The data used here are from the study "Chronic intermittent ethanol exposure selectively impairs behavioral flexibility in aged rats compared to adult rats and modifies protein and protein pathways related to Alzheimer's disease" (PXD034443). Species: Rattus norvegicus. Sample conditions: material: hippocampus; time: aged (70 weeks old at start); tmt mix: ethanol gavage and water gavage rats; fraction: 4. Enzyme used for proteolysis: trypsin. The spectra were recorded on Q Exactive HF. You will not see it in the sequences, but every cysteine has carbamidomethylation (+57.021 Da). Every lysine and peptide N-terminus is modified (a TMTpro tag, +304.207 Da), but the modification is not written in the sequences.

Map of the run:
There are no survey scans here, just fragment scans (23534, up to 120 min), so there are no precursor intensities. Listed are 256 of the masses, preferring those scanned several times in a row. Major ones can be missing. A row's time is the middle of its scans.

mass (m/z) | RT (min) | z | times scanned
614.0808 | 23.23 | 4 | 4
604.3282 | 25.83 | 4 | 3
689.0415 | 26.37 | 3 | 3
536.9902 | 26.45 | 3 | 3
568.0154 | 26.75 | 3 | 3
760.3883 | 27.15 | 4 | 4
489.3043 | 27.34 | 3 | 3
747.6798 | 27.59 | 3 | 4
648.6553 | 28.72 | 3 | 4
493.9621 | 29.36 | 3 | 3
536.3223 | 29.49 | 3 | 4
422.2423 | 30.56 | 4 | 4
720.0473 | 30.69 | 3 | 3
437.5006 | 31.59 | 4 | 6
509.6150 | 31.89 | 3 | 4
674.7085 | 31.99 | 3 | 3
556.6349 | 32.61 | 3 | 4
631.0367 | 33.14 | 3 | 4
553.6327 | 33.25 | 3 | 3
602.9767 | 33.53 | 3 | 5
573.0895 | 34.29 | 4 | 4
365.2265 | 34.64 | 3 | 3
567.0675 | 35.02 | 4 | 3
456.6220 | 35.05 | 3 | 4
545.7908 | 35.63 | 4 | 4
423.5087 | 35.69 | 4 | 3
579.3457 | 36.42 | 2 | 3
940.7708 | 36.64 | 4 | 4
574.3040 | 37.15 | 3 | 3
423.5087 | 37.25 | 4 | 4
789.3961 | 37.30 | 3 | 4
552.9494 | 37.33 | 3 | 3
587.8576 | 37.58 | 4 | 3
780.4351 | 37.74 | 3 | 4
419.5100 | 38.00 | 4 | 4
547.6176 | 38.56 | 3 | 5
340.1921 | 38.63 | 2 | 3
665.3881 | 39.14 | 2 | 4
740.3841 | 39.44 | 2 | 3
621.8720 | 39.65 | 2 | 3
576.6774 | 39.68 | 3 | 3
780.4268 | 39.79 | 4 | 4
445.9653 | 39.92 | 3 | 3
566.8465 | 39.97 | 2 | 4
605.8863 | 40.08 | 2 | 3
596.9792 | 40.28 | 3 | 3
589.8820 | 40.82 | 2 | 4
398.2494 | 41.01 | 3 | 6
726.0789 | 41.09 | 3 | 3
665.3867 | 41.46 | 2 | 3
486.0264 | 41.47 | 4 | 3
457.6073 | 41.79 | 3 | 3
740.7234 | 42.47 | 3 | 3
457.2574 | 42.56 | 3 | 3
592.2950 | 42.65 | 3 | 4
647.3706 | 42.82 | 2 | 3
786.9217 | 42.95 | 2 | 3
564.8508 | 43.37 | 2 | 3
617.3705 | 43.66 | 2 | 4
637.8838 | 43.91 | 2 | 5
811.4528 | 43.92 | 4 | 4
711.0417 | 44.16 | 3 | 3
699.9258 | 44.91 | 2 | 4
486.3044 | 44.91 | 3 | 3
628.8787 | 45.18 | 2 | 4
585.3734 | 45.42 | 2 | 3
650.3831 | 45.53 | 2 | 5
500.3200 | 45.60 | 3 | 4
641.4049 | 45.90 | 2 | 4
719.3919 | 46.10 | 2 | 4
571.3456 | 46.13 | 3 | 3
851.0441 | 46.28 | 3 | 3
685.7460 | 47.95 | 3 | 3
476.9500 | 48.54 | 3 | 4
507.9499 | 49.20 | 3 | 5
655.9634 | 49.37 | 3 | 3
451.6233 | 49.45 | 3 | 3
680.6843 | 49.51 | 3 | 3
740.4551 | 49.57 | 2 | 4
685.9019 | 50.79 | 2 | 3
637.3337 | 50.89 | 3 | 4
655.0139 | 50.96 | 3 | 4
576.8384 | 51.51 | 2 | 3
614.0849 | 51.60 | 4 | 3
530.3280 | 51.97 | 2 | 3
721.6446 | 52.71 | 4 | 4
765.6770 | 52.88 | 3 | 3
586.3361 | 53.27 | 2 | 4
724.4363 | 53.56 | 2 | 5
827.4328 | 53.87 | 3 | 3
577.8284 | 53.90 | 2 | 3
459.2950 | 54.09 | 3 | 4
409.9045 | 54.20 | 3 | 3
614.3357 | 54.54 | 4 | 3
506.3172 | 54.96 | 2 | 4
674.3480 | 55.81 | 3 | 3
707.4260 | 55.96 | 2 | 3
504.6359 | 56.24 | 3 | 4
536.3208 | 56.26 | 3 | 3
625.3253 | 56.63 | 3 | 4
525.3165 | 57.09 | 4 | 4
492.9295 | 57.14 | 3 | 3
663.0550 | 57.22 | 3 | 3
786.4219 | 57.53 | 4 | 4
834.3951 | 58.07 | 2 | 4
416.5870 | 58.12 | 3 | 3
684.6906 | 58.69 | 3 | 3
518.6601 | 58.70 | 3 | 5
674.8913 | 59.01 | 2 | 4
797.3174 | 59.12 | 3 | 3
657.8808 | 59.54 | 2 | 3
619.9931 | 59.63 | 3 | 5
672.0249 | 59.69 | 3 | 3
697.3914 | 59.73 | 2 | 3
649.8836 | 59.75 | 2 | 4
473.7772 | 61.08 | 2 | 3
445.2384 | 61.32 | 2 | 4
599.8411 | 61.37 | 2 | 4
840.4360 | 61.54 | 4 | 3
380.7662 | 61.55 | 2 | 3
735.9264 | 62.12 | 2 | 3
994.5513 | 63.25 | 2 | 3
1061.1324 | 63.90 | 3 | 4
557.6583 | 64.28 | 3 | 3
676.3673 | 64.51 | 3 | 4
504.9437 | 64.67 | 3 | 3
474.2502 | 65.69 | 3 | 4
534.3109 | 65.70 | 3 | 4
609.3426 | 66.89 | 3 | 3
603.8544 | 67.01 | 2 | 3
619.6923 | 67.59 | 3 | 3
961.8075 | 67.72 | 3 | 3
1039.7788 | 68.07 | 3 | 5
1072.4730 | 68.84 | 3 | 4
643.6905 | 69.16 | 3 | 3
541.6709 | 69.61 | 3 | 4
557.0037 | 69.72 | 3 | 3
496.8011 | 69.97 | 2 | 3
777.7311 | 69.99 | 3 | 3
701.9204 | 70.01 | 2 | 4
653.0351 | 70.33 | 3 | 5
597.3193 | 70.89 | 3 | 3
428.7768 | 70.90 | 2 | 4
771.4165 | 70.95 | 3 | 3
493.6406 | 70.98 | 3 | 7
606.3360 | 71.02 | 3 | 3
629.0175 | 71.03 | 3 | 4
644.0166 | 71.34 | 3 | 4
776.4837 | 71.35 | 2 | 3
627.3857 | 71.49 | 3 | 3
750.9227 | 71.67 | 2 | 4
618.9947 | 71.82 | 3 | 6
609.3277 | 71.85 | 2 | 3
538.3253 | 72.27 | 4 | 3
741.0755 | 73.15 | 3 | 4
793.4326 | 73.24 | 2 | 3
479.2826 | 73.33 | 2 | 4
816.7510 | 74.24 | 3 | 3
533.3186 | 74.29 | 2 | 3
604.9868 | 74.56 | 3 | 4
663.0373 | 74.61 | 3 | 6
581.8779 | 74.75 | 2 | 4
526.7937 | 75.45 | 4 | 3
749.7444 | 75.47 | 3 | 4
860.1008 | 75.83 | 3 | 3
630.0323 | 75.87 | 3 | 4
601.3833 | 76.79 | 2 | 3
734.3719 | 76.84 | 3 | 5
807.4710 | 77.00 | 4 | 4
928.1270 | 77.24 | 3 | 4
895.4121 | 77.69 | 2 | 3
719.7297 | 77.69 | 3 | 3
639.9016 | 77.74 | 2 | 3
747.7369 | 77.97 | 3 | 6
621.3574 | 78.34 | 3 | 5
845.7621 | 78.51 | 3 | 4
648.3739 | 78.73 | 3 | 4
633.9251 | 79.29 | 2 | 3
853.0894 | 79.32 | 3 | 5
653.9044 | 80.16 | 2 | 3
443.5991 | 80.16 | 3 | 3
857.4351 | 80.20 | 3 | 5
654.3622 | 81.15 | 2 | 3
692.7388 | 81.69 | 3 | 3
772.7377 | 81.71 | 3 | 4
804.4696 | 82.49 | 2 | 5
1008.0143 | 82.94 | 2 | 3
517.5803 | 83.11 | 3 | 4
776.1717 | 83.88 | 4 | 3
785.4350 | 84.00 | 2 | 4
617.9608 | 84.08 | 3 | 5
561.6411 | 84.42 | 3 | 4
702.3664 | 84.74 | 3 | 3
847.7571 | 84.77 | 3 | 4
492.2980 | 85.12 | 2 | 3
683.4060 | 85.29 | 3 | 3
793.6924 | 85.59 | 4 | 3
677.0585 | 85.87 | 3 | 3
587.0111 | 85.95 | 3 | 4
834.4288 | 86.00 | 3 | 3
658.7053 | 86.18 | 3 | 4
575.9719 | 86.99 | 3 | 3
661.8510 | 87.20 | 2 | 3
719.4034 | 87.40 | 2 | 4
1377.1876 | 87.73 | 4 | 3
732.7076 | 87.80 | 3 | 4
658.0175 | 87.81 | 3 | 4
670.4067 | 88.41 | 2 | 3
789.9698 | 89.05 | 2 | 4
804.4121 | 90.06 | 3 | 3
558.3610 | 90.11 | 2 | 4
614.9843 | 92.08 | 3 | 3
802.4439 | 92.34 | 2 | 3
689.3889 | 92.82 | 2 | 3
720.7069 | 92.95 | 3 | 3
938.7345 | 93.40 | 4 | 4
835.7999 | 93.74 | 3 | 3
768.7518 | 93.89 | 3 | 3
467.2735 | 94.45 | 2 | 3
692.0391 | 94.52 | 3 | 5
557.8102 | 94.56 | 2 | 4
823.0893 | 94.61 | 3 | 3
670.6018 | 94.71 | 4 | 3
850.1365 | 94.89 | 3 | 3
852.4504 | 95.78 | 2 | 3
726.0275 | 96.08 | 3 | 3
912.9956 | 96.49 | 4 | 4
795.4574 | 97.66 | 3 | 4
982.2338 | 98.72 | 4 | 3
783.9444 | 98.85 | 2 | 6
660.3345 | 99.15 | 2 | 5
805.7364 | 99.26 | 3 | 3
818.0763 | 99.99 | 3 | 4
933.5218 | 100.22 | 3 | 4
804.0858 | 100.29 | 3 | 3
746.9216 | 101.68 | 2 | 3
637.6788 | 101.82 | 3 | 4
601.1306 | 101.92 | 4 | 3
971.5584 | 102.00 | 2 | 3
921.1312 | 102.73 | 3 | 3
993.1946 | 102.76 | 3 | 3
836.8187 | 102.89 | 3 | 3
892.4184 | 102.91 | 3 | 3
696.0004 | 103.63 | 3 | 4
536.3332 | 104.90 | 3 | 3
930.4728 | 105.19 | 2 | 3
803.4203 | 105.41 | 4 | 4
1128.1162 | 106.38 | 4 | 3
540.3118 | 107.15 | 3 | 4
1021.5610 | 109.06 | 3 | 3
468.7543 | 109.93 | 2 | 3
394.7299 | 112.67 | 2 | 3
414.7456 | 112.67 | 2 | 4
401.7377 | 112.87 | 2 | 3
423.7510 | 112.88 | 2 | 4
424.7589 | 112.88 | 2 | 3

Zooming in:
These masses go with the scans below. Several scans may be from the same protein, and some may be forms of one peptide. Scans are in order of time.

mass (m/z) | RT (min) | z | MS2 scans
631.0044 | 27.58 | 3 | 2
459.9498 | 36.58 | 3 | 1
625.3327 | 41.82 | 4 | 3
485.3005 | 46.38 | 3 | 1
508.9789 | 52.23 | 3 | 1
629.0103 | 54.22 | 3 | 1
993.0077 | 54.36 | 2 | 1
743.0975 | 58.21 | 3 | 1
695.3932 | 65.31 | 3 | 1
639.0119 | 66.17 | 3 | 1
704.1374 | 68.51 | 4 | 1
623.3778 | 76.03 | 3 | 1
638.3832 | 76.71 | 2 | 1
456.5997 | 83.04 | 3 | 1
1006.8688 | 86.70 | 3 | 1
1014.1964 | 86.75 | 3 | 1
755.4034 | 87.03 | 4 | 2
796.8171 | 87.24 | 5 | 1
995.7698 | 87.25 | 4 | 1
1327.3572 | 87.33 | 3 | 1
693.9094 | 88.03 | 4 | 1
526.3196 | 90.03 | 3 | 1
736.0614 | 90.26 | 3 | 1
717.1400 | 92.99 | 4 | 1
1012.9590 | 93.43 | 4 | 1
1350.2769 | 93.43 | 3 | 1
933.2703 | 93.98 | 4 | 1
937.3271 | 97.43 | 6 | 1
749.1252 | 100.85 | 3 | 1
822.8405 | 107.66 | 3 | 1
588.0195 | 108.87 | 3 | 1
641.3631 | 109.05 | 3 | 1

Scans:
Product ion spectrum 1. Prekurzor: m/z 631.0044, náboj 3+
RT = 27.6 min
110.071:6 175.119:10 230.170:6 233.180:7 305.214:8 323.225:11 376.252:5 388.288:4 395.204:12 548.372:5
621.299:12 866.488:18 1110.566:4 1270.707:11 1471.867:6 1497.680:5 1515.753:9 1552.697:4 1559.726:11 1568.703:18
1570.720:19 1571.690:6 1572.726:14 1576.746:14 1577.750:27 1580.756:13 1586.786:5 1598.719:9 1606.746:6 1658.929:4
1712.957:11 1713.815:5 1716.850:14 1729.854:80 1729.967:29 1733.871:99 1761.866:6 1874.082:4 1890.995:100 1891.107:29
Matched peaks:
m/z 175.119: y1 +R
m/z 395.204: y3 +GY
m/z 621.299: y5 +PE
m/z 1515.753: y10
m/z 376.252: b1 +A
m/z 1270.707: b6
m/z 1890.995: precursor
m/z 305.214: intact tag
Call: ACSTNKPEGYR - 65%
Source protein: FAS-associated factor 2 (Faf2, Q5BK32), if the peptide is right

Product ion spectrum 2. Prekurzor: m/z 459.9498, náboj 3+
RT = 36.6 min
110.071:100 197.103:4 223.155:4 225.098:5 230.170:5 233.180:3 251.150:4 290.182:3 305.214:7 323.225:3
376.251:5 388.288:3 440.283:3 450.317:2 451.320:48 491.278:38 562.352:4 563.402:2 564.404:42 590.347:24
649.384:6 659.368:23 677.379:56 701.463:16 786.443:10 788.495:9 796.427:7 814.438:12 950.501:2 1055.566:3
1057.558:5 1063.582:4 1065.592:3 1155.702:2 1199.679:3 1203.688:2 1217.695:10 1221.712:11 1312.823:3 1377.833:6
Matched peaks:
m/z 451.320: y1 +K
m/z 564.404: y2 +L
m/z 701.463: y3 +H
m/z 788.495: y4 +S
m/z 376.251: b1 +A
m/z 491.278: b2 +D
m/z 590.347: b3 +V
m/z 677.379: b4 +S
m/z 814.438: b5 +H
m/z 659.368: b4-H2O
m/z 796.427: b5-H2O
m/z 562.352: a3
m/z 649.384: a4
m/z 786.443: a5
m/z 1377.833: precursor
m/z 197.103: int. SH-CO
m/z 223.155: int. HL-CO
m/z 225.098: int. SH
m/z 251.150: int. HL
m/z 110.071: imm. H
m/z 305.214: intact tag
Call: ADVSHLK - 99%
Source protein: Pleckstrin homology domain-containing family D member 1 (Plekhd1, B1WBU8)

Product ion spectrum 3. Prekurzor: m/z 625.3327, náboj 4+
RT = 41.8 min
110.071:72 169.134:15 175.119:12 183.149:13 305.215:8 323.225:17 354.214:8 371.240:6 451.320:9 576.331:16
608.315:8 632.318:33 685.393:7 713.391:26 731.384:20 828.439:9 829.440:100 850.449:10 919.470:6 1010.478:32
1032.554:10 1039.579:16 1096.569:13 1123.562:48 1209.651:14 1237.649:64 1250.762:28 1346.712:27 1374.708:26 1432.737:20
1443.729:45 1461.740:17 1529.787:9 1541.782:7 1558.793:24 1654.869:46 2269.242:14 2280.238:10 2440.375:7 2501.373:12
Matched peaks:
m/z 175.119: y1 +R
m/z 371.240: y3 +PV
m/z 632.318: y5 +TC
m/z 731.384: y6 +V
m/z 828.439: y7 +P
m/z 576.331: b3 +EAA
m/z 713.391: b4 +H
m/z 850.449: b5 +H
m/z 1010.478: b6 +C
m/z 1123.562: b7 +L
m/z 354.214: y3-NH3
m/z 685.393: a4
m/z 110.071: imm. H
m/z 305.215: intact tag
Call: EAAHHCLLHSPIPVTCPVR - 99%
Source protein: Palmitoyl-protein thioesterase ABHD10, mitochondrial (Abhd10, Q5I0K5)

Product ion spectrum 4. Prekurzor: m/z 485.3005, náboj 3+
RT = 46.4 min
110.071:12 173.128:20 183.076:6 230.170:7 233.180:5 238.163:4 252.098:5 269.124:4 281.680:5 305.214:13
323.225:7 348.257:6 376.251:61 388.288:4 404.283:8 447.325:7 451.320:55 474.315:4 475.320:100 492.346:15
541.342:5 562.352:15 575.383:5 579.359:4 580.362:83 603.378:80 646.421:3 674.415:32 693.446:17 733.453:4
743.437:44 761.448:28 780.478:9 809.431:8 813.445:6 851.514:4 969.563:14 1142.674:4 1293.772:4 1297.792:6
Matched peaks:
m/z 451.320: y1 +K
m/z 580.362: y2 +E
m/z 693.446: y3 +I
m/z 780.478: y4 +S
m/z 851.514: y5 +A
m/z 376.251: b1 +A
m/z 475.320: b2 +V
m/z 603.378: b3 +Q
m/z 674.415: b4 +A
m/z 761.448: b5 +S
m/z 562.352: y2-H2O
m/z 281.680: y2-H2O 2+
m/z 743.437: b5-H2O
m/z 348.257: a1
m/z 447.325: a2
m/z 575.383: a3
m/z 646.421: a4
m/z 733.453: a5
m/z 305.214: intact tag
Call: AVQASIEK - 99%
Source protein: PNKD metallo-beta-lactamase domain containing (Pnkd, D3ZXB0)

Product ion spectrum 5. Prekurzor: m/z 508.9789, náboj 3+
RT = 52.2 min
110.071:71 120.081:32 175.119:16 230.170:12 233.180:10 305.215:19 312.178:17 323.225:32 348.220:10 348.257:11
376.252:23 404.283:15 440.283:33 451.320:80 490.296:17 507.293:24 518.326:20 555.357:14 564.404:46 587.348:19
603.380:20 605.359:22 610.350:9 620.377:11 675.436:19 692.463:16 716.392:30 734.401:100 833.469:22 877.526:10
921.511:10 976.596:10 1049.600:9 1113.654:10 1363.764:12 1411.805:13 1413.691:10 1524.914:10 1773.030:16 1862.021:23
Matched peaks:
m/z 451.320: y1 +K
m/z 564.404: y2 +L
m/z 692.463: y3 +Q
m/z 404.283: b1 +V
m/z 518.326: b2 +N
m/z 605.359: b3 +S
m/z 734.401: b4 +E
m/z 833.469: b5 +V
m/z 675.436: y3-NH3
m/z 587.348: b3-H2O
m/z 716.392: b4-H2O
m/z 305.215: intact tag
Call: VNSEVQLK - 99%
Source protein: Zfp385a protein (Zfp385a, B2RYC6)

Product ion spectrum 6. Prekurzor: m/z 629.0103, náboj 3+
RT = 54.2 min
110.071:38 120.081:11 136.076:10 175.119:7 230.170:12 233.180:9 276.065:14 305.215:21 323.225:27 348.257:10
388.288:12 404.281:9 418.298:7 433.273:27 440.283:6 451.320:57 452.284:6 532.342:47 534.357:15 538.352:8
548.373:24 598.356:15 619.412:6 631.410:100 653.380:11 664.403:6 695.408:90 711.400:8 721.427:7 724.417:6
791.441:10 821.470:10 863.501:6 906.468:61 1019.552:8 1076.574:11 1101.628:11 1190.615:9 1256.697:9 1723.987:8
Matched peaks:
m/z 451.320: y1 +K
m/z 598.356: y2 +M[Oxidation]
m/z 695.408: y3 +P
m/z 433.273: b1 +Q
m/z 532.342: b2 +V
m/z 631.410: b3 +V
m/z 791.441: b4 +C
m/z 906.468: b5 +D
m/z 1019.552: b6 +L
m/z 1076.574: b7 +G
m/z 1190.615: b8 +N
m/z 534.357: y2-CH4SO
m/z 276.065: int. CD
m/z 305.215: intact tag
Call: QVVCDLGNPM[Oxidation]K - 99%
Source protein: Integrin subunit alpha V (Itgav, F1LZX9)

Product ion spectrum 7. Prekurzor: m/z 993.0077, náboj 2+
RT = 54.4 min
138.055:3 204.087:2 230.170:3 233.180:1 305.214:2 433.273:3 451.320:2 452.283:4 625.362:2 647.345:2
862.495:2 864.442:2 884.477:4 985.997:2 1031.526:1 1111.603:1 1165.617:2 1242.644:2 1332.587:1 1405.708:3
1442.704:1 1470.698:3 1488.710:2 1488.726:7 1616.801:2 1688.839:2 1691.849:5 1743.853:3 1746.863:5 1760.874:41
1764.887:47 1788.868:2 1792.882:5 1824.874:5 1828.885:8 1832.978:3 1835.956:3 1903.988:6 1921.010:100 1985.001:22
Matched peaks:
m/z 451.320: y1 +K
m/z 884.477: y5
m/z 1111.603: y7 +NL
m/z 1242.644: y8 +M
m/z 1405.708: y9 +Y
m/z 433.273: b1 +Q
m/z 1470.698: b10-CH4SO
m/z 1985.001: precursor
m/z 305.214: intact tag
Call: QM[Oxidation]YMNLPQGEK + a sodium ion in place of a proton (+21.982 Da) (site open) - 40%
Source protein: Glutamine synthetase (Glul, P09606), if the peptide is right

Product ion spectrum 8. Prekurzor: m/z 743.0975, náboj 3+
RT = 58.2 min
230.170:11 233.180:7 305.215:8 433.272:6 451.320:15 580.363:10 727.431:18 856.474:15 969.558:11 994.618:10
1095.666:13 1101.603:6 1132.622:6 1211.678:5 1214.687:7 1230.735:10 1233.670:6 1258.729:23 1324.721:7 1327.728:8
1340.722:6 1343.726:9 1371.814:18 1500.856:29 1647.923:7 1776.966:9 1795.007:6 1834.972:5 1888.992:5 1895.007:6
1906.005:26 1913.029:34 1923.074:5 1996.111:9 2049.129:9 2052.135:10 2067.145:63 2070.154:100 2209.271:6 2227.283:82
Matched peaks:
m/z 451.320: y1 +K
m/z 580.363: y2 +E
m/z 727.431: y3 +F
m/z 856.474: y4 +E
m/z 969.558: y5 +L
m/z 1132.622: y6 +Y
m/z 1233.670: y7 +T
m/z 1795.007: y9 +KE
m/z 433.272: b1 +Q
m/z 994.618: b3 +KE
m/z 1095.666: b4 +T
m/z 1258.729: b5 +Y
m/z 1371.814: b6 +L
m/z 1500.856: b7 +E
m/z 1647.923: b8 +F
m/z 1776.966: b9 +E
m/z 1230.735: a5
m/z 2227.283: precursor
m/z 305.215: intact tag
Call: QKETYLEFEK - 99%
Source protein: PH and SEC7 domain-containing protein 1 (Psd, Q9ESQ7)

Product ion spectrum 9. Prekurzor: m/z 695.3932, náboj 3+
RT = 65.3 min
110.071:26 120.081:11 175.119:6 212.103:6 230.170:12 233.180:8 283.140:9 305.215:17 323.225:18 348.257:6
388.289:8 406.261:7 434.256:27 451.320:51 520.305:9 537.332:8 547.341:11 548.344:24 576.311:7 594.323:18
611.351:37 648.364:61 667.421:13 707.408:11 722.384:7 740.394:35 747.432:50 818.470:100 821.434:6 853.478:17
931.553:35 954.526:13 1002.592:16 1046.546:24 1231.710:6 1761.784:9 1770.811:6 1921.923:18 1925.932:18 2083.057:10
Matched peaks:
m/z 451.320: y1 +K
m/z 611.351: y2 +C
m/z 740.394: y3 +E
m/z 853.478: y4 +L
m/z 954.526: y5 +T
m/z 406.261: b1 +T
m/z 520.305: b2 +N
m/z 648.364: b3 +Q
m/z 747.432: b4 +V
m/z 818.470: b5 +A
m/z 931.553: b6 +I
m/z 1002.592: b7 +A
m/z 594.323: y2-NH3
m/z 722.384: y3-H2O
m/z 305.215: intact tag
Call: TNQVAIAQTLECK - 99%
Source protein: Nocturnin (Noct, Q9ET55)

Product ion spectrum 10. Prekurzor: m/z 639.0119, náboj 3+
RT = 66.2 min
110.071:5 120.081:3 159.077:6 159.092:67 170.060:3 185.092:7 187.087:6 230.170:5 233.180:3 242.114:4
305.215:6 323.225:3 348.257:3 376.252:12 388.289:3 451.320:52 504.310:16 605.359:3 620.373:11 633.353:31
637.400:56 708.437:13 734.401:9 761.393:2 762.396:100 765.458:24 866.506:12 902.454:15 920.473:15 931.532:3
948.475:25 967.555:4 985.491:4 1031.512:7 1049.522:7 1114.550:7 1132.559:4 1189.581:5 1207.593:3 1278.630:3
Matched peaks:
m/z 451.320: y1 +K
m/z 637.400: y2 +W
m/z 708.437: y3 +A
m/z 765.458: y4 +G
m/z 866.506: y5 +T
m/z 967.555: y6 +T
m/z 376.252: b1 +A
m/z 504.310: b2 +Q
m/z 633.353: b3 +E
m/z 762.396: b4 +E
m/z 948.475: b5 +W
m/z 1049.522: b6 +T
m/z 1207.593: b8 +TG
m/z 1278.630: b9 +A
m/z 620.373: y2-NH3
m/z 761.393: y10-H2O 2+
m/z 1031.512: b6-H2O
m/z 1132.559: b7-H2O
m/z 1189.581: b8-H2O
m/z 348.257: a1
m/z 605.359: a3
m/z 734.401: a4
m/z 159.077: int. TG
m/z 159.092: imm. W
m/z 305.215: intact tag
Call: AQEEWTTGAWK - 99%
Source protein: Secretory carrier-associated membrane protein 5 (Scamp5, Q9JKE3)

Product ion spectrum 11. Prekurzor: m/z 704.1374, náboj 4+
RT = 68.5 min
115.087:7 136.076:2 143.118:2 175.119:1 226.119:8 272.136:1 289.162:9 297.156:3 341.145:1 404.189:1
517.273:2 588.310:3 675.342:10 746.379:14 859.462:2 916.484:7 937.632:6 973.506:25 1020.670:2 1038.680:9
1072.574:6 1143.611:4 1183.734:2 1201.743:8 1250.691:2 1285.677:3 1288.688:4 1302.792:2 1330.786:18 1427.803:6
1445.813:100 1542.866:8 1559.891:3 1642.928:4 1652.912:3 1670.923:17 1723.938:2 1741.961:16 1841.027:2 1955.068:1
Matched peaks:
m/z 175.119: y1 +R
m/z 289.162: y2 +N
m/z 404.189: y3 +D
m/z 517.273: y4 +L
m/z 588.310: y5 +A
m/z 675.342: y6 +S
m/z 746.379: y7 +A
m/z 859.462: y8 +L
m/z 916.484: y9 +G
m/z 973.506: y10 +G
m/z 1072.574: y11 +V
m/z 1143.611: y12 +A
m/z 937.632: b3 +KTV
m/z 1038.680: b4 +T
m/z 1201.743: b5 +Y
m/z 1330.786: b6 +E
m/z 1445.813: b7 +D
m/z 1542.866: b8 +P
m/z 1670.923: b9 +Q
m/z 1741.961: b10 +A
m/z 1841.027: b11 +V
m/z 1955.068: b13 +GG
m/z 272.136: y2-NH3
m/z 1020.670: b4-H2O
m/z 1183.734: b5-H2O
m/z 1427.803: b7-H2O
m/z 1652.912: b9-H2O
m/z 1723.938: b10-H2O
m/z 1302.792: a6
m/z 1642.928: a9
m/z 226.119: int. PQ
m/z 297.156: int. PQA
m/z 341.145: int. DPQ
m/z 136.076: imm. Y
Call: KTVTYEDPQAVGGLASALDNR - 99%
Source protein: Target of myb1 like 2 membrane trafficking protein (Tom1l2, A0A8I5ZP70)

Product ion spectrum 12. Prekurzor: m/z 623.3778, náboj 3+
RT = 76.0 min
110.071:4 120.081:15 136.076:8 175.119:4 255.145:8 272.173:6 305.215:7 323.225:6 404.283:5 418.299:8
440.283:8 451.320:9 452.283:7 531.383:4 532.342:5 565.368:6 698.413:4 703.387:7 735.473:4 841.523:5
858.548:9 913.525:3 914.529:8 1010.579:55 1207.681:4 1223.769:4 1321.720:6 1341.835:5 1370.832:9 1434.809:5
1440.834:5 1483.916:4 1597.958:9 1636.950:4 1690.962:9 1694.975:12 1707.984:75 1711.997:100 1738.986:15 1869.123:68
Matched peaks:
m/z 175.119: y1 +R
m/z 272.173: y2 +P
m/z 703.387: y6
m/z 913.525: y8 +PL
m/z 1010.579: y9 +P
m/z 418.299: b1 +L
m/z 531.383: b2 +L
m/z 858.548: b5 +NGR
m/z 255.145: y2-NH3
m/z 841.523: b5-NH3
m/z 120.081: imm. F
m/z 305.215: intact tag
Call: LLNGRPPLGFLNPR - 99%
Source protein: Tripeptidyl-peptidase 1 (Tpp1, Q9EQV6)

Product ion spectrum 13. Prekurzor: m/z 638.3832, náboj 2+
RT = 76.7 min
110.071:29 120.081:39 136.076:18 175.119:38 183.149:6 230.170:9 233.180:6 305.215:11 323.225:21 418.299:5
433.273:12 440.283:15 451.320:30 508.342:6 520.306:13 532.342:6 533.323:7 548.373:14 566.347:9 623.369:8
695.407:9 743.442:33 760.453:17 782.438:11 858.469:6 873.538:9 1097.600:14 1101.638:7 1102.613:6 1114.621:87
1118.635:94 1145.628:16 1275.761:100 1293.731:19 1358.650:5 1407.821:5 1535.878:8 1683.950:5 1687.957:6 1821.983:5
Matched peaks:
m/z 175.119: y1 +R
m/z 743.442: y6
m/z 858.469: y7 +D
m/z 418.299: b1 +L
m/z 533.323: b2 +D
m/z 760.453: b4 +NI
m/z 873.538: b5 +L
m/z 1275.761: precursor
m/z 305.215: intact tag
Call: LDNILLDR - 99%
Source protein: Protein kinase C theta type (Prkcq, Q9WTQ0)

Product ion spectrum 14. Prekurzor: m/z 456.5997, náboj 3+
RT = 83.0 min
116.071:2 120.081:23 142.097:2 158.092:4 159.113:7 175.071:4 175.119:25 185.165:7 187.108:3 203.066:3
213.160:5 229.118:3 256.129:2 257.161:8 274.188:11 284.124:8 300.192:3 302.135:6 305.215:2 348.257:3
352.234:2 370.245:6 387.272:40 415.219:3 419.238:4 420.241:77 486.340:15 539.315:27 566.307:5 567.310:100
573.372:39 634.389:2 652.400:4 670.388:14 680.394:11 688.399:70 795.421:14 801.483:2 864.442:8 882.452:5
Matched peaks:
m/z 175.119: y1 +R
m/z 274.188: y2 +V
m/z 387.272: y3 +L
m/z 486.340: y4 +V
m/z 573.372: y5 +S
m/z 688.399: y6 +D
m/z 801.483: y7 +I
m/z 420.241: b1 +D
m/z 567.310: b2 +F
m/z 680.394: b3 +I
m/z 795.421: b4 +D
m/z 882.452: b5 +S
m/z 158.092: y1-NH3
m/z 257.161: y2-NH3
m/z 370.245: y3-NH3
m/z 670.388: y6-H2O
m/z 864.442: b5-H2O
m/z 539.315: a2
m/z 652.400: a3
m/z 159.113: int. SV-CO
m/z 175.071: int. DS-CO
m/z 185.165: int. VL-CO
m/z 187.108: int. SV
m/z 203.066: int. DS
m/z 213.160: int. VL
m/z 229.118: int. ID
m/z 284.124: int. DSV-H2O
m/z 300.192: int. SVL
m/z 302.135: int. DSV
m/z 415.219: int. IDSV
m/z 120.081: imm. F
m/z 305.215: intact tag
Call: DFIDSVLVR - 99%
Source protein: Target of myb1 like 2 membrane trafficking protein (Tom1l2, A0A8I5ZP70)

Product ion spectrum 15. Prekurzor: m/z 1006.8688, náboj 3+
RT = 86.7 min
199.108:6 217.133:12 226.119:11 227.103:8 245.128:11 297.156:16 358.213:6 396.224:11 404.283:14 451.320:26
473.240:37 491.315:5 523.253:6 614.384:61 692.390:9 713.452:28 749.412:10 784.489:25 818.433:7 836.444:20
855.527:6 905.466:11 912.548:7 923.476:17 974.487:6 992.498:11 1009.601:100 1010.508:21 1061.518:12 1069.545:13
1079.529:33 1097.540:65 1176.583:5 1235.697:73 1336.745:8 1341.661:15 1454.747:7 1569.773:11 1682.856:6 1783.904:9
Matched peaks:
m/z 451.320: y1 +K
m/z 614.384: y2 +Y
m/z 713.452: y3 +V
m/z 784.489: y4 +A
m/z 855.527: y5 +A
m/z 912.548: y6 +G
m/z 1009.601: y7 +P
m/z 1235.697: y9 +PE
m/z 1336.745: y10 +T
m/z 404.283: b1 +V
m/z 491.315: b2 +S
m/z 692.390: b5 +GGS
m/z 749.412: b6 +G
m/z 836.444: b7 +S
m/z 923.476: b8 +S
m/z 1010.508: b9 +S
m/z 1097.540: b10 +S
m/z 1341.661: b12 +PF
m/z 1454.747: b13 +L
m/z 1569.773: b14 +D
m/z 1682.856: b15 +L
m/z 1783.904: b16 +T
m/z 818.433: b7-H2O
m/z 905.466: b8-H2O
m/z 992.498: b9-H2O
m/z 1079.529: b10-H2O
m/z 1176.583: b11-H2O
m/z 1069.545: a10
m/z 199.108: int. TP
m/z 217.133: int. PF-CO
m/z 226.119: int. PGA
m/z 227.103: int. PE
m/z 245.128: int. PF
m/z 297.156: int. PGAA
m/z 358.213: int. PFL
m/z 396.224: int. PGAAV
m/z 473.240: int. PFLD
m/z 523.253: int. PEPGAA
Call: VSGGSGSSSSPFLDLTPEPGAAVYK - 99%
Source protein: PH and SEC7 domain-containing protein 1 (Psd, Q9ESQ7)

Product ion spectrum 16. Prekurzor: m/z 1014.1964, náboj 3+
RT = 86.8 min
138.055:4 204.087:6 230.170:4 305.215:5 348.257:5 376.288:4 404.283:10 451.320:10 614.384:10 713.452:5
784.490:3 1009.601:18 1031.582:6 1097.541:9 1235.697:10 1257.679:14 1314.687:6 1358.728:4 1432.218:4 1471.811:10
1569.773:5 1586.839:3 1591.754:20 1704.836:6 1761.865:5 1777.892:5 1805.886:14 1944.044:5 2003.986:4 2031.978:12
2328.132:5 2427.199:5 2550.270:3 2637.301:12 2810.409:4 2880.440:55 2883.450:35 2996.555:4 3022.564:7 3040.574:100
Compared with scan 15, this peptide measures about 21.98 Da heavier. The peaks in common include scan 15's b1, b10, b14, y1, y2, y3, y4 and y7. Shifted by that mass: that scan's y9 to 1257.679, y10 to 1358.728.
Matched peaks:
m/z 451.320: y1 +K
m/z 614.384: y2 +Y
m/z 713.452: y3 +V
m/z 784.490: y4 +A
m/z 1009.601: y7 +PGA
m/z 1257.679: y9 +PE[Cation:Na]
m/z 1358.728: y10 +T
m/z 1471.811: y11 +L
m/z 1586.839: y12 +D
m/z 1944.044: y15 +PFL
m/z 2550.270: y23
m/z 2637.301: y24 +S
m/z 404.283: b1 +V
m/z 1097.541: b10
m/z 1569.773: b14
m/z 2031.978: b18
m/z 2328.132: b22
m/z 2427.199: b23 +V
m/z 376.288: a1
m/z 2003.986: a18
m/z 3040.574: precursor
m/z 305.215: intact tag
Call: VSGGSGSSSSPFLDLTPEPGAAVYK, carrying a sodium ion in place of a proton (+21.982 Da) at an undetermined site - 90%
Source protein: PH and SEC7 domain-containing protein 1 (Psd, Q9ESQ7)

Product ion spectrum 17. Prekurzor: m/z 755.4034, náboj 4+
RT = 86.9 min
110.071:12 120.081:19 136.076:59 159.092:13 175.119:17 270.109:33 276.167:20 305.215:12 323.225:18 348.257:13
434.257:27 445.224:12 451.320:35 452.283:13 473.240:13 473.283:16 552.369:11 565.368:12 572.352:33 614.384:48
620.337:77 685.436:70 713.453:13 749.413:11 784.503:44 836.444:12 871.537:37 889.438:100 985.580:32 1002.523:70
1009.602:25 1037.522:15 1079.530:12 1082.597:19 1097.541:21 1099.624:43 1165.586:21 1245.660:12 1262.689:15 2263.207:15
The same neutral mass as scan 15, at another charge and at about the same time. Recurring here: that scan's b6, b7, b10, y1, y2, y3 and y7.
Matched peaks:
m/z 451.320: y1 +K
m/z 614.384: y2 +Y
m/z 713.453: y3 +V
m/z 1009.602: y7
m/z 749.413: b6
m/z 836.444: b7 +S
m/z 1097.541: b10 +SSS
m/z 1079.530: b10-H2O
m/z 473.240: int. PFLD
m/z 120.081: imm. F
m/z 136.076: imm. Y
m/z 305.215: intact tag
Call: VSGGSGSSSSPFLDLTPEPGAAVYK - 90%
Source protein: PH and SEC7 domain-containing protein 1 (Psd, Q9ESQ7)

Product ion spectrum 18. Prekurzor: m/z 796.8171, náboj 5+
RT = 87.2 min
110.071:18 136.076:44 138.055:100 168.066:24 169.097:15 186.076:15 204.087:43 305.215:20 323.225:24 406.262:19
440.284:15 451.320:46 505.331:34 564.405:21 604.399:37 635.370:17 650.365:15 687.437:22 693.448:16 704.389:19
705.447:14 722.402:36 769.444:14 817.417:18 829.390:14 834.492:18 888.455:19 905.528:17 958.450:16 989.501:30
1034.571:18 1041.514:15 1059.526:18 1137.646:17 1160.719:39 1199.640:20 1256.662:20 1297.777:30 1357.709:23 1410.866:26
Matched peaks:
m/z 817.417: y7
m/z 888.455: y8 +A
m/z 989.501: y9 +T
m/z 1199.640: y11 +PI
m/z 1256.662: y12 +G
m/z 1357.709: y13 +T
m/z 406.262: b1 +T
m/z 635.370: b4 +TAG
m/z 722.402: b5 +S
m/z 1059.526: b8 +YSS
m/z 704.389: b5-H2O
m/z 1041.514: b8-H2O
m/z 136.076: imm. Y
m/z 305.215: intact tag
Call: TTAGSYSSPPAAPYSTLQAPALSVTGPITANSEQIAR - 90%
Source protein: Target of myb1 like 2 membrane trafficking protein (Tom1l2, A0A8I5ZP70)

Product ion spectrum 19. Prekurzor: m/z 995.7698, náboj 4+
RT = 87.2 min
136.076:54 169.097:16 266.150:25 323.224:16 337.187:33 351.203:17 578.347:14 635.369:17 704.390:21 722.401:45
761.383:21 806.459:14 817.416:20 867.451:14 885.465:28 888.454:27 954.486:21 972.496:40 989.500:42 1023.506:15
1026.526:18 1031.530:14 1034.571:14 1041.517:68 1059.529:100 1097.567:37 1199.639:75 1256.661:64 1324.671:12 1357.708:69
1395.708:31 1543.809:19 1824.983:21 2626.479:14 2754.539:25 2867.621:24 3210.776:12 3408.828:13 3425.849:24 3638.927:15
The same neutral mass as scan 18, in a different charge state and at about the same time. Shared peaks include scan 18's b5, b8, y7, y8, y9, y11, y12 and y13.
Matched peaks:
m/z 817.416: y7
m/z 888.454: y8 +A
m/z 989.500: y9 +T
m/z 1199.639: y11 +PI
m/z 1256.661: y12 +G
m/z 1357.708: y13 +T
m/z 1543.809: y15 +SV
m/z 1824.983: y18 +PAL
m/z 578.347: b3 +TTA
m/z 635.369: b4 +G
m/z 722.401: b5 +S
m/z 885.465: b6 +Y
m/z 972.496: b7 +S
m/z 1059.529: b8 +S
m/z 1324.671: b11 +PPA
m/z 1395.708: b12 +A
m/z 704.390: b5-H2O
m/z 867.451: b6-H2O
m/z 954.486: b7-H2O
m/z 1041.517: b8-H2O
m/z 1031.530: a8
m/z 169.097: int. PA
m/z 266.150: int. PPA
m/z 337.187: int. PPAA
m/z 136.076: imm. Y
Call: TTAGSYSSPPAAPYSTLQAPALSVTGPITANSEQIAR - 90%
Source protein: Target of myb1 like 2 membrane trafficking protein (Tom1l2, A0A8I5ZP70)

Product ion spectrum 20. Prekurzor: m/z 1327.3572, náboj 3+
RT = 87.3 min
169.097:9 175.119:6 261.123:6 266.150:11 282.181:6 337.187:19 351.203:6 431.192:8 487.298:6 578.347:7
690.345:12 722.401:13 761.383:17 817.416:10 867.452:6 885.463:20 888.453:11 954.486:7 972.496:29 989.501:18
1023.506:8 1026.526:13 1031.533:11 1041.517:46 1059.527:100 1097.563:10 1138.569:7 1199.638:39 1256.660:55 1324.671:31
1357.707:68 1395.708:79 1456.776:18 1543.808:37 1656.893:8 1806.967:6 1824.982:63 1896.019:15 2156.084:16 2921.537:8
Same neutral mass as scan 19, at another charge and at about the same time. Shared peaks include that scan's y7, y8, y9, y11, y12, y13, y15 and y18.
Matched peaks:
m/z 175.119: y1 +R
m/z 487.298: y4 +QIA
m/z 817.416: y7 +NSE
m/z 888.453: y8 +A
m/z 989.501: y9 +T
m/z 1199.638: y11 +PI
m/z 1256.660: y12 +G
m/z 1357.707: y13 +T
m/z 1456.776: y14 +V
m/z 1543.808: y15 +S
m/z 1656.893: y16 +L
m/z 1824.982: y18 +PA
m/z 1896.019: y19 +A
m/z 2921.537: y29
m/z 578.347: b3 +TTA
m/z 722.401: b5 +GS
m/z 885.463: b6 +Y
m/z 972.496: b7 +S
m/z 1059.527: b8 +S
m/z 1324.671: b11 +PPA
m/z 1395.708: b12 +A
m/z 2156.084: b19
m/z 1806.967: y18-H2O
m/z 867.452: b6-H2O
m/z 954.486: b7-H2O
m/z 1041.517: b8-H2O
m/z 1138.569: b9-H2O
m/z 1031.533: a8
m/z 169.097: int. PA
m/z 261.123: int. PY
m/z 266.150: int. PPA
m/z 282.181: int. PAL
m/z 337.187: int. PPAA
m/z 690.345: int. PYSTLQ
Call: TTAGSYSSPPAAPYSTLQAPALSVTGPITANSEQIAR - 99%
Source protein: Target of myb1 like 2 membrane trafficking protein (Tom1l2, A0A8I5ZP70)

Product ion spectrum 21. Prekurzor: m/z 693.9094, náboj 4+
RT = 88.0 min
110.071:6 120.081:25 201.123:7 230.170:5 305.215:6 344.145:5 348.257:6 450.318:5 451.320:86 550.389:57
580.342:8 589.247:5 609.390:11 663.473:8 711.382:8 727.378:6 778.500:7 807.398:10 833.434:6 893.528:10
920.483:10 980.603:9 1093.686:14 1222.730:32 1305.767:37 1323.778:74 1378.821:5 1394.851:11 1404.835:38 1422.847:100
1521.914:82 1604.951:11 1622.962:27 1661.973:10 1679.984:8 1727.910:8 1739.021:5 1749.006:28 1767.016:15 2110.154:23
Matched peaks:
m/z 451.320: y1 +K
m/z 550.389: y2 +V
m/z 663.473: y3 +L
m/z 778.500: y4 +D
m/z 893.528: y5 +D
m/z 980.603: b3 +KEN
m/z 1093.686: b4 +I
m/z 1222.730: b5 +E
m/z 1323.778: b6 +T
m/z 1422.847: b7 +V
m/z 1521.914: b8 +V
m/z 1622.962: b9 +T
m/z 1679.984: b10 +G
m/z 1767.016: b11 +S
m/z 2110.154: b14 +LDD
m/z 1305.767: b6-H2O
m/z 1404.835: b7-H2O
m/z 1604.951: b9-H2O
m/z 1661.973: b10-H2O
m/z 1749.006: b11-H2O
m/z 1394.851: a7
m/z 1739.021: a11
m/z 201.123: int. TV
m/z 344.145: int. LDD
m/z 305.215: intact tag
Call: KENIETVVTGSLDDLVK - 99%
Source protein: Superkiller complex protein 8 (Skic8, Q4V7A0)

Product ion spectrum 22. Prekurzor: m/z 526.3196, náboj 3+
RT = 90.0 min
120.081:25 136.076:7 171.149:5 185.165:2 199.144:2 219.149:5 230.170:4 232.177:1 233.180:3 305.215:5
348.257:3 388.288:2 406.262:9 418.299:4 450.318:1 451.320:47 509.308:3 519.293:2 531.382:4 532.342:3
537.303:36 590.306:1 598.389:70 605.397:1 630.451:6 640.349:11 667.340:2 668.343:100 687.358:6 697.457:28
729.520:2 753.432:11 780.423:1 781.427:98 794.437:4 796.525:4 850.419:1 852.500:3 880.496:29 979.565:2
Matched peaks:
m/z 451.320: y1 +K
m/z 598.389: y2 +F
m/z 697.457: y3 +V
m/z 796.525: y4 +V
m/z 406.262: b1 +T
m/z 537.303: b2 +M
m/z 668.343: b3 +M
m/z 781.427: b4 +L
m/z 880.496: b5 +V
m/z 979.565: b6 +V
m/z 519.293: b2-H2O
m/z 509.308: a2
m/z 640.349: a3
m/z 753.432: a4
m/z 852.500: a5
m/z 171.149: int. VV-CO
m/z 199.144: int. VV
m/z 120.081: imm. F
m/z 305.215: intact tag
Call: TMMLVVFK - 99%
Source protein: Striatin-interacting protein 1 (Strip1, G3V8E2)
Likely also present: LLVVYPWTQR [z=3] - b2 531.382, y4 590.306, b3 630.451, y5 687.358, b4 729.520, y6 850.419

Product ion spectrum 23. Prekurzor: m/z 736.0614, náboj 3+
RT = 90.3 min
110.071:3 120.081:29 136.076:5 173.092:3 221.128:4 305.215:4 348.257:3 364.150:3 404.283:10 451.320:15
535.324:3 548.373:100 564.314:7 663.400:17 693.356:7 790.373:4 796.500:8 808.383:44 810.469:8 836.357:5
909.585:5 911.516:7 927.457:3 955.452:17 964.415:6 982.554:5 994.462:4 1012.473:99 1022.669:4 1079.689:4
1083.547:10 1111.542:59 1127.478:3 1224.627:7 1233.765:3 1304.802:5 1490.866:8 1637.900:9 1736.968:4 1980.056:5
Matched peaks:
m/z 451.320: y1 +K
m/z 548.373: y2 +P
m/z 663.400: y3 +D
m/z 810.469: y4 +F
m/z 911.516: y5 +T
m/z 982.554: y6 +A
m/z 404.283: b1 +V
m/z 564.314: b2 +C
m/z 693.356: b3 +E
m/z 808.383: b4 +D
m/z 955.452: b5 +F
m/z 1012.473: b6 +G
m/z 1111.542: b7 +V
m/z 1224.627: b8 +I
m/z 790.373: b4-H2O
m/z 994.462: b6-H2O
m/z 927.457: a5
m/z 1083.547: a7
m/z 173.092: int. AT
m/z 364.150: int. TFD
m/z 120.081: imm. F
m/z 305.215: intact tag
Call: VCEDFGVIATFDPK - 99%
Source protein: Glutamine synthetase (Glul, P09606)

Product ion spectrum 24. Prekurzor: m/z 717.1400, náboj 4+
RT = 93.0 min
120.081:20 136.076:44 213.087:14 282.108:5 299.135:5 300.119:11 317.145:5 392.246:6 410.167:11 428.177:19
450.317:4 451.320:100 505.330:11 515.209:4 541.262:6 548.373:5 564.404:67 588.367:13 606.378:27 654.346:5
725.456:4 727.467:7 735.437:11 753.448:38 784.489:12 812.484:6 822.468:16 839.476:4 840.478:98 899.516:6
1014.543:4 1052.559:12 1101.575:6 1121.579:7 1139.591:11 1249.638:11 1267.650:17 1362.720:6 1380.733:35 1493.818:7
Matched peaks:
m/z 451.320: y1 +K
m/z 564.404: y2 +I
m/z 727.467: y3 +Y
m/z 784.489: y4 +G
m/z 899.516: y5 +D
m/z 1014.543: y6 +D
m/z 1101.575: y7 +S
m/z 392.246: b1 +S
m/z 505.330: b2 +L
m/z 606.378: b3 +T
m/z 753.448: b4 +F
m/z 840.478: b5 +S
m/z 1052.559: b7 +PD
m/z 1139.591: b8 +S
m/z 1267.650: b9 +Q
m/z 1380.733: b10 +L
m/z 1493.818: b11 +L
m/z 588.367: b3-H2O
m/z 735.437: b4-H2O
m/z 822.468: b5-H2O
m/z 1121.579: b8-H2O
m/z 1249.638: b9-H2O
m/z 1362.720: b10-H2O
m/z 725.456: a4
m/z 812.484: a5
m/z 213.087: int. PD
m/z 282.108: int. SPD-H2O
m/z 300.119: int. SPD
m/z 428.177: int. PDSQ
m/z 541.262: int. PDSQL
m/z 654.346: int. PDSQLL
m/z 120.081: imm. F
m/z 136.076: imm. Y
Call: SLTFSPDSQLLVTASDDGYIK - 99%
Source protein: Superkiller complex protein 8 (Skic8, Q4V7A0)

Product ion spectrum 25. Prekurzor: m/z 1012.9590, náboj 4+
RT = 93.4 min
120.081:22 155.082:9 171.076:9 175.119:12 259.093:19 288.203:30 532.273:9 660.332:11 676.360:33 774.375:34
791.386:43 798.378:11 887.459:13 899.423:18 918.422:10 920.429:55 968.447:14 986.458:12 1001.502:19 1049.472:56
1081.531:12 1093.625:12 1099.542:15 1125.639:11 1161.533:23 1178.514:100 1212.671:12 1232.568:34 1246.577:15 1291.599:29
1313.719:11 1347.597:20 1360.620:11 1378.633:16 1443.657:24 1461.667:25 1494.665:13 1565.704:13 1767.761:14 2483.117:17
Matched peaks:
m/z 175.119: y1 +R
m/z 288.203: y2 +L
m/z 532.273: y4 +ED
m/z 660.332: y5 +Q
m/z 774.375: y6 +N
m/z 887.459: y7 +L
m/z 1001.502: y8 +N
m/z 1161.533: y9 +C
m/z 1232.568: y10 +A
m/z 1347.597: y11 +D
m/z 1494.665: y12 +F
m/z 1565.704: y13 +A
m/z 1767.761: y15 +SD
m/z 2483.117: y22
m/z 676.360: b3 +NQE
m/z 791.386: b4 +D
m/z 920.429: b5 +E
m/z 1049.472: b6 +E
m/z 1178.514: b7 +E
m/z 1291.599: b8 +I
m/z 1378.633: b9 +S
m/z 1360.620: b9-H2O
m/z 1461.667: b10-H2O
m/z 155.082: int. PG
m/z 259.093: int. EE
m/z 120.081: imm. F
Call: NQEDEEEISTSPGVSEFVSDAFDACNLNQEDLR - 99%
Source protein: Synapse-associated protein 1 (Syap1, A6K2N4)
Likely also present: DACFTSLM[Oxidation]NTLM[Oxidation]TSLPSLVQQQGR [z=3] - b4 798.378, b5 899.423, b6 986.458, b7 1099.542, y10 1125.639, y11 1212.671, b8 1246.577, y12 1313.719

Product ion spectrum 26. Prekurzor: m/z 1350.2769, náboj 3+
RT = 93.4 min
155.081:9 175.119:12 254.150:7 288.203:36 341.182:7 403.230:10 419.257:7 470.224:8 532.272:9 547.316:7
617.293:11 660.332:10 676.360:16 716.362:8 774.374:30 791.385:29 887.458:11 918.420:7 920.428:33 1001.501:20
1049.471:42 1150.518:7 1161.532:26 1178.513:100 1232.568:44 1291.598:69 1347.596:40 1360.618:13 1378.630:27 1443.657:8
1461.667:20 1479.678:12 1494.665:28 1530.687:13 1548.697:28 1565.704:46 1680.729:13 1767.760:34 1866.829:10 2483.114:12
Same neutral mass as scan 25, in a different charge state and at about the same time. Shared peaks include that scan's y8, y9, y10, y11, y12, y13, y15 and y22.
Matched peaks:
m/z 175.119: y1 +R
m/z 288.203: y2 +L
m/z 403.230: y3 +D
m/z 532.272: y4 +E
m/z 660.332: y5 +Q
m/z 774.374: y6 +N
m/z 887.458: y7 +L
m/z 1001.501: y8 +N
m/z 1161.532: y9 +C
m/z 1232.568: y10 +A
m/z 1347.596: y11 +D
m/z 1494.665: y12 +F
m/z 1565.704: y13 +A
m/z 1680.729: y14 +D
m/z 1767.760: y15 +S
m/z 1866.829: y16 +V
m/z 2483.114: y22
m/z 419.257: b1 +N
m/z 547.316: b2 +Q
m/z 676.360: b3 +E
m/z 791.385: b4 +D
m/z 920.428: b5 +E
m/z 1049.471: b6 +E
m/z 1178.513: b7 +E
m/z 1291.598: b8 +I
m/z 1378.630: b9 +S
m/z 1479.678: b10 +T
m/z 1360.618: b9-H2O
m/z 1461.667: b10-H2O
m/z 1548.697: b11-H2O
m/z 1150.518: a7
m/z 155.081: int. PG
m/z 254.150: int. PGV
m/z 341.182: int. SPGV
m/z 470.224: int. PGVSE
m/z 617.293: int. PGVSEF
Call: NQEDEEEISTSPGVSEFVSDAFDACNLNQEDLR - 99%
Source protein: Synapse-associated protein 1 (Syap1, A6K2N4)

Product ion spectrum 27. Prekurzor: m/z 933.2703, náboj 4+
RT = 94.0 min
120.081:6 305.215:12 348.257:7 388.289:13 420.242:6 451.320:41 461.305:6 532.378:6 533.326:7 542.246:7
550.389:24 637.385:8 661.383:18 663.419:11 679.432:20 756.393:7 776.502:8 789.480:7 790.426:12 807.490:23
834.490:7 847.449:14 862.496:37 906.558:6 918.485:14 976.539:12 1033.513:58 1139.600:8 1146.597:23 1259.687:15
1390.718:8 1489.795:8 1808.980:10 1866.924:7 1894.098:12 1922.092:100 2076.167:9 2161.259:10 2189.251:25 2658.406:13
Matched peaks:
m/z 451.320: y1 +K
m/z 550.389: y2 +V
m/z 679.432: y3 +E
m/z 807.490: y4 +Q
m/z 906.558: y5 +V
m/z 1808.980: y13
m/z 420.242: b1 +D
m/z 533.326: b2 +I
m/z 661.383: b3 +Q
m/z 790.426: b4 +E
m/z 847.449: b5 +G
m/z 918.485: b6 +A
m/z 1033.513: b7 +D
m/z 1146.597: b8 +I
m/z 1259.687: b9 +L
m/z 1390.718: b10 +M
m/z 1489.795: b11 +V
m/z 1922.092: b12 +K
m/z 2076.167: b14 +PG
m/z 2189.251: b15 +L
m/z 532.378: y2-H2O
m/z 789.480: y4-H2O
m/z 1894.098: a12
m/z 2161.259: a15
m/z 663.419: int. MVK
m/z 776.502: int. LMVK
m/z 305.215: intact tag
Call: DIQEGADILMVKPGLPYLDM[Oxidation]VQEVK - 99%
Source protein: Delta-aminolevulinic acid dehydratase (Alad, P06214)

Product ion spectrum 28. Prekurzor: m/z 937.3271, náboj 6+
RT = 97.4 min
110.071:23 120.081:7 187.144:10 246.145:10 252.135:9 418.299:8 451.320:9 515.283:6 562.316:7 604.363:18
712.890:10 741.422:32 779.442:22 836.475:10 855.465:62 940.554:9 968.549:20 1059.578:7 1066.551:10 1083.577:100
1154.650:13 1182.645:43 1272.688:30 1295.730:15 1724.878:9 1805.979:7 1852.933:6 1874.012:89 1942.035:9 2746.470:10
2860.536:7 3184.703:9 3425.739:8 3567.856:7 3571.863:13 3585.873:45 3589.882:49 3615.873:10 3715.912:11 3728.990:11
Matched peaks: none made
Call: unassigned

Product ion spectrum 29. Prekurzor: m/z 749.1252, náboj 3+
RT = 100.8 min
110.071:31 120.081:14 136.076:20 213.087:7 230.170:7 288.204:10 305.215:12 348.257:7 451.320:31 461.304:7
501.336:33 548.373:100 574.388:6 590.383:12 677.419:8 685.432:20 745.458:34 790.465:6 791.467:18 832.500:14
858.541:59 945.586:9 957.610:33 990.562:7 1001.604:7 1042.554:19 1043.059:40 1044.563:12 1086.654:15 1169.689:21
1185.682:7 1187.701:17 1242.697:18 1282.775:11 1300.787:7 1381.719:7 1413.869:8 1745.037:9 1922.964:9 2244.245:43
Matched peaks:
m/z 451.320: y1 +K
m/z 548.373: y2 +P
m/z 685.432: y3 +H
m/z 832.500: y4 +F
m/z 945.586: y5 +L
m/z 1745.037: y12
m/z 501.336: b2 +PV
m/z 745.458: b4 +PF
m/z 858.541: b5 +L
m/z 957.610: b6 +V
m/z 1086.654: b7 +E
m/z 1187.701: b8 +T
m/z 1300.787: b9 +L
m/z 1413.869: b10 +L
m/z 1169.689: b8-H2O
m/z 1282.775: b9-H2O
m/z 110.071: imm. H
m/z 120.081: imm. F
m/z 305.215: intact tag
Call: PVPFLVETLLFHPK - 99%
Source protein: Sortilin-related VPS10 domain containing receptor 2 (Sorcs2, D3ZW09)

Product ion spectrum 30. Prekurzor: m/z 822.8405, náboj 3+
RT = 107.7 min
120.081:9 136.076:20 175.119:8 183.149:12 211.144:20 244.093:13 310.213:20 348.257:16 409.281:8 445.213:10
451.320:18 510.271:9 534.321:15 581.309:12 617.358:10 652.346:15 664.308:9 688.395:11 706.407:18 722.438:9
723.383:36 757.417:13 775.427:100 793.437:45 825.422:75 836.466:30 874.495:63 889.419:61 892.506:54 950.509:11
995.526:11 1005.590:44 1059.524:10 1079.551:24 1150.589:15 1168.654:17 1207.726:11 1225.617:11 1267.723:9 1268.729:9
Matched peaks:
m/z 451.320: y1 +K
m/z 722.438: y4 +AAE
m/z 1207.726: b8
m/z 120.081: imm. F
Call: LTFLSLLDLPLTIAAEK - 60%
Source protein: Antigen peptide transporter 2 (TAP2C, Q63521), if the peptide is right

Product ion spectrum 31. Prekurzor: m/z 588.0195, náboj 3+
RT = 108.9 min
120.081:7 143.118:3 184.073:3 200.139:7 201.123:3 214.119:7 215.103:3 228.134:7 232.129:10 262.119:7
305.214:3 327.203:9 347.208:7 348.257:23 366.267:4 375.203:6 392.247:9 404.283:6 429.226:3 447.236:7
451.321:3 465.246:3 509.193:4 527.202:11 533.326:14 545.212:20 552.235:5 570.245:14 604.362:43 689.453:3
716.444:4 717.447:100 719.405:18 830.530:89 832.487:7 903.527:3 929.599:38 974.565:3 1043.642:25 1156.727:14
Matched peaks:
m/z 232.129: y2 +VN
m/z 719.405: y7
m/z 404.283: b1 +V
m/z 533.326: b2 +E
m/z 604.362: b3 +A
m/z 717.447: b4 +I
m/z 830.530: b5 +L
m/z 929.599: b6 +V
m/z 1043.642: b7 +N
m/z 1156.727: b8 +I
m/z 214.119: y2-H2O
m/z 215.103: y2-NH3
m/z 327.203: y3-H2O
m/z 689.453: a4
m/z 200.139: int. NI-CO
m/z 228.134: int. NI
m/z 262.119: int. FGG
m/z 375.203: int. NIF
m/z 120.081: imm. F
m/z 305.214: intact tag
Call: VEAILVNIFGGIVN - 99%
Source protein: Succinate--CoA ligase [GDP-forming] subunit beta, mitochondrial (Suclg2, A0A8I6AHY6)

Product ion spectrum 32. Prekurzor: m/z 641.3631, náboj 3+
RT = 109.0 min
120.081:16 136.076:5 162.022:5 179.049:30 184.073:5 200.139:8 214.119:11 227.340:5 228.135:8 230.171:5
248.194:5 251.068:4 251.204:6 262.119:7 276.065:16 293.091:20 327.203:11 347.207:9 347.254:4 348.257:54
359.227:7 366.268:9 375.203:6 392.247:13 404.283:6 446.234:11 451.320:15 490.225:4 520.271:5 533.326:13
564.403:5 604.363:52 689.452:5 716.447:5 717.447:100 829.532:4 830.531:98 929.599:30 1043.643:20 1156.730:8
Compared with scan 31, this peptide measures about 160.03 Da heavier. Shared peaks include scan 31's b1, b2, b3, b4, b5, b6, b7 and b8.
Matched peaks:
m/z 179.049: y1 +C
m/z 293.091: y2 +N
m/z 404.283: b1 +V
m/z 533.326: b2 +E
m/z 604.363: b3 +A
m/z 717.447: b4 +I
m/z 830.531: b5 +L
m/z 929.599: b6 +V
m/z 1043.643: b7 +N
m/z 1156.730: b8 +I
m/z 276.065: y2-NH3
m/z 689.452: a4
m/z 200.139: int. NI-CO
m/z 214.119: int. VN
m/z 228.135: int. NI
m/z 262.119: int. FGG
m/z 327.203: int. LVN
m/z 375.203: int. NIF
m/z 120.081: imm. F
Call: VEAILVNIFGGIVNC - 99%
Source protein: Succinate--CoA ligase [GDP-forming] subunit beta, mitochondrial (Suclg2, A0A8I6AHY6)

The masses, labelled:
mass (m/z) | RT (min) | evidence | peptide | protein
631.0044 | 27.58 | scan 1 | ACSTNKPEGYR (uncertain) | Faf2, if the peptide is right
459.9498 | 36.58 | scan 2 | ADVSHLK | Plekhd1
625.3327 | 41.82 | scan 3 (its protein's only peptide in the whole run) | EAAHHCLLHSPIPVTCPVR | Abhd10 (rests on one peptide)
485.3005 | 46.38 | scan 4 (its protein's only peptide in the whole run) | AVQASIEK | Pnkd (rests on one peptide)
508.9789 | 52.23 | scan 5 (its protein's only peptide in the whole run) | VNSEVQLK | Zfp385a (rests on one peptide)
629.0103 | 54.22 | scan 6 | QVVCDLGNPM[Oxidation]K | Itgav
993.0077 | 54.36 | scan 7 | QM[Oxidation]YMNLPQGEK plus a sodium ion in place of a proton (+21.982 Da), site not determined (only a guess) | Glul, if the peptide is right
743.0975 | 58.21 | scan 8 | QKETYLEFEK | Psd
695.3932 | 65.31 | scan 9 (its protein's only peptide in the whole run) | TNQVAIAQTLECK | Noct (rests on one peptide)
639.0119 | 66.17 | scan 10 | AQEEWTTGAWK | Scamp5
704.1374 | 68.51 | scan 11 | KTVTYEDPQAVGGLASALDNR | Tom1l2
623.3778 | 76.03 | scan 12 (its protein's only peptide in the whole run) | LLNGRPPLGFLNPR | Tpp1 (rests on one peptide)
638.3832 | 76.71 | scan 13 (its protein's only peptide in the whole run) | LDNILLDR | Prkcq (rests on one peptide)
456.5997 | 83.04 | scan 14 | DFIDSVLVR | Tom1l2
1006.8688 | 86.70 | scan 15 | VSGGSGSSSSPFLDLTPEPGAAVYK | Psd
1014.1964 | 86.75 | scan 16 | VSGGSGSSSSPFLDLTPEPGAAVYK, carrying a sodium ion in place of a proton (+21.982 Da) at an undetermined site | Psd
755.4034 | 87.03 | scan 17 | VSGGSGSSSSPFLDLTPEPGAAVYK | Psd
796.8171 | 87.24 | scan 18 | TTAGSYSSPPAAPYSTLQAPALSVTGPITANSEQIAR | Tom1l2
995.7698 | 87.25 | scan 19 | TTAGSYSSPPAAPYSTLQAPALSVTGPITANSEQIAR | Tom1l2
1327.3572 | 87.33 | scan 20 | TTAGSYSSPPAAPYSTLQAPALSVTGPITANSEQIAR | Tom1l2
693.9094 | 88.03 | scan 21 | KENIETVVTGSLDDLVK | Skic8
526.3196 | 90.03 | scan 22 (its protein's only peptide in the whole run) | TMMLVVFK | Strip1 (rests on one peptide)
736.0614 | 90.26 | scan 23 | VCEDFGVIATFDPK | Glul
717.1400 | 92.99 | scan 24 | SLTFSPDSQLLVTASDDGYIK | Skic8
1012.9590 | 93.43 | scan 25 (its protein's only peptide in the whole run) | NQEDEEEISTSPGVSEFVSDAFDACNLNQEDLR | Syap1 (rests on one peptide)
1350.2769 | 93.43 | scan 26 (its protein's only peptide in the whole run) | NQEDEEEISTSPGVSEFVSDAFDACNLNQEDLR | Syap1 (rests on one peptide)
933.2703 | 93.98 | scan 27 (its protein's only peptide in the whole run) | DIQEGADILMVKPGLPYLDM[Oxidation]VQEVK | Alad (rests on one peptide)
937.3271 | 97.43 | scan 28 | unknown | -
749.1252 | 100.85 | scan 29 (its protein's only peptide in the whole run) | PVPFLVETLLFHPK | Sorcs2 (rests on one peptide)
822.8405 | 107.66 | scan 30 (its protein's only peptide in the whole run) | LTFLSLLDLPLTIAAEK (uncertain) | TAP2C, if the peptide is right (rests on one peptide)
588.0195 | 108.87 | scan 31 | VEAILVNIFGGIVN | Suclg2
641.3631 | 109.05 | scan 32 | VEAILVNIFGGIVNC | Suclg2

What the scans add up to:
- Scans 8, 15, 16 and 17: 2 peptides of PH and SEC7 domain-containing protein 1 (Psd, Q9ESQ7). These scans cover residues 360-384 and 565-574 of its 649 residues.
- Scans 11, 14, 18, 19 and 20: 3 peptides of Target of myb1 like 2 membrane trafficking protein (Tom1l2, A0A8I5ZP70). These scans cover residues 93-101, 187-223 and 400-420 of its 528 residues.
- Scans 21 and 24: 2 peptides of Superkiller complex protein 8 (Skic8, Q4V7A0). These scans cover residues 29-45 and 195-215 of its 305 residues.
- Scans 31 and 32: 2 peptides of Succinate--CoA ligase [GDP-forming] subunit beta, mitochondrial (Suclg2, A0A8I6AHY6). These scans cover residues 365-379 of its 442 residues.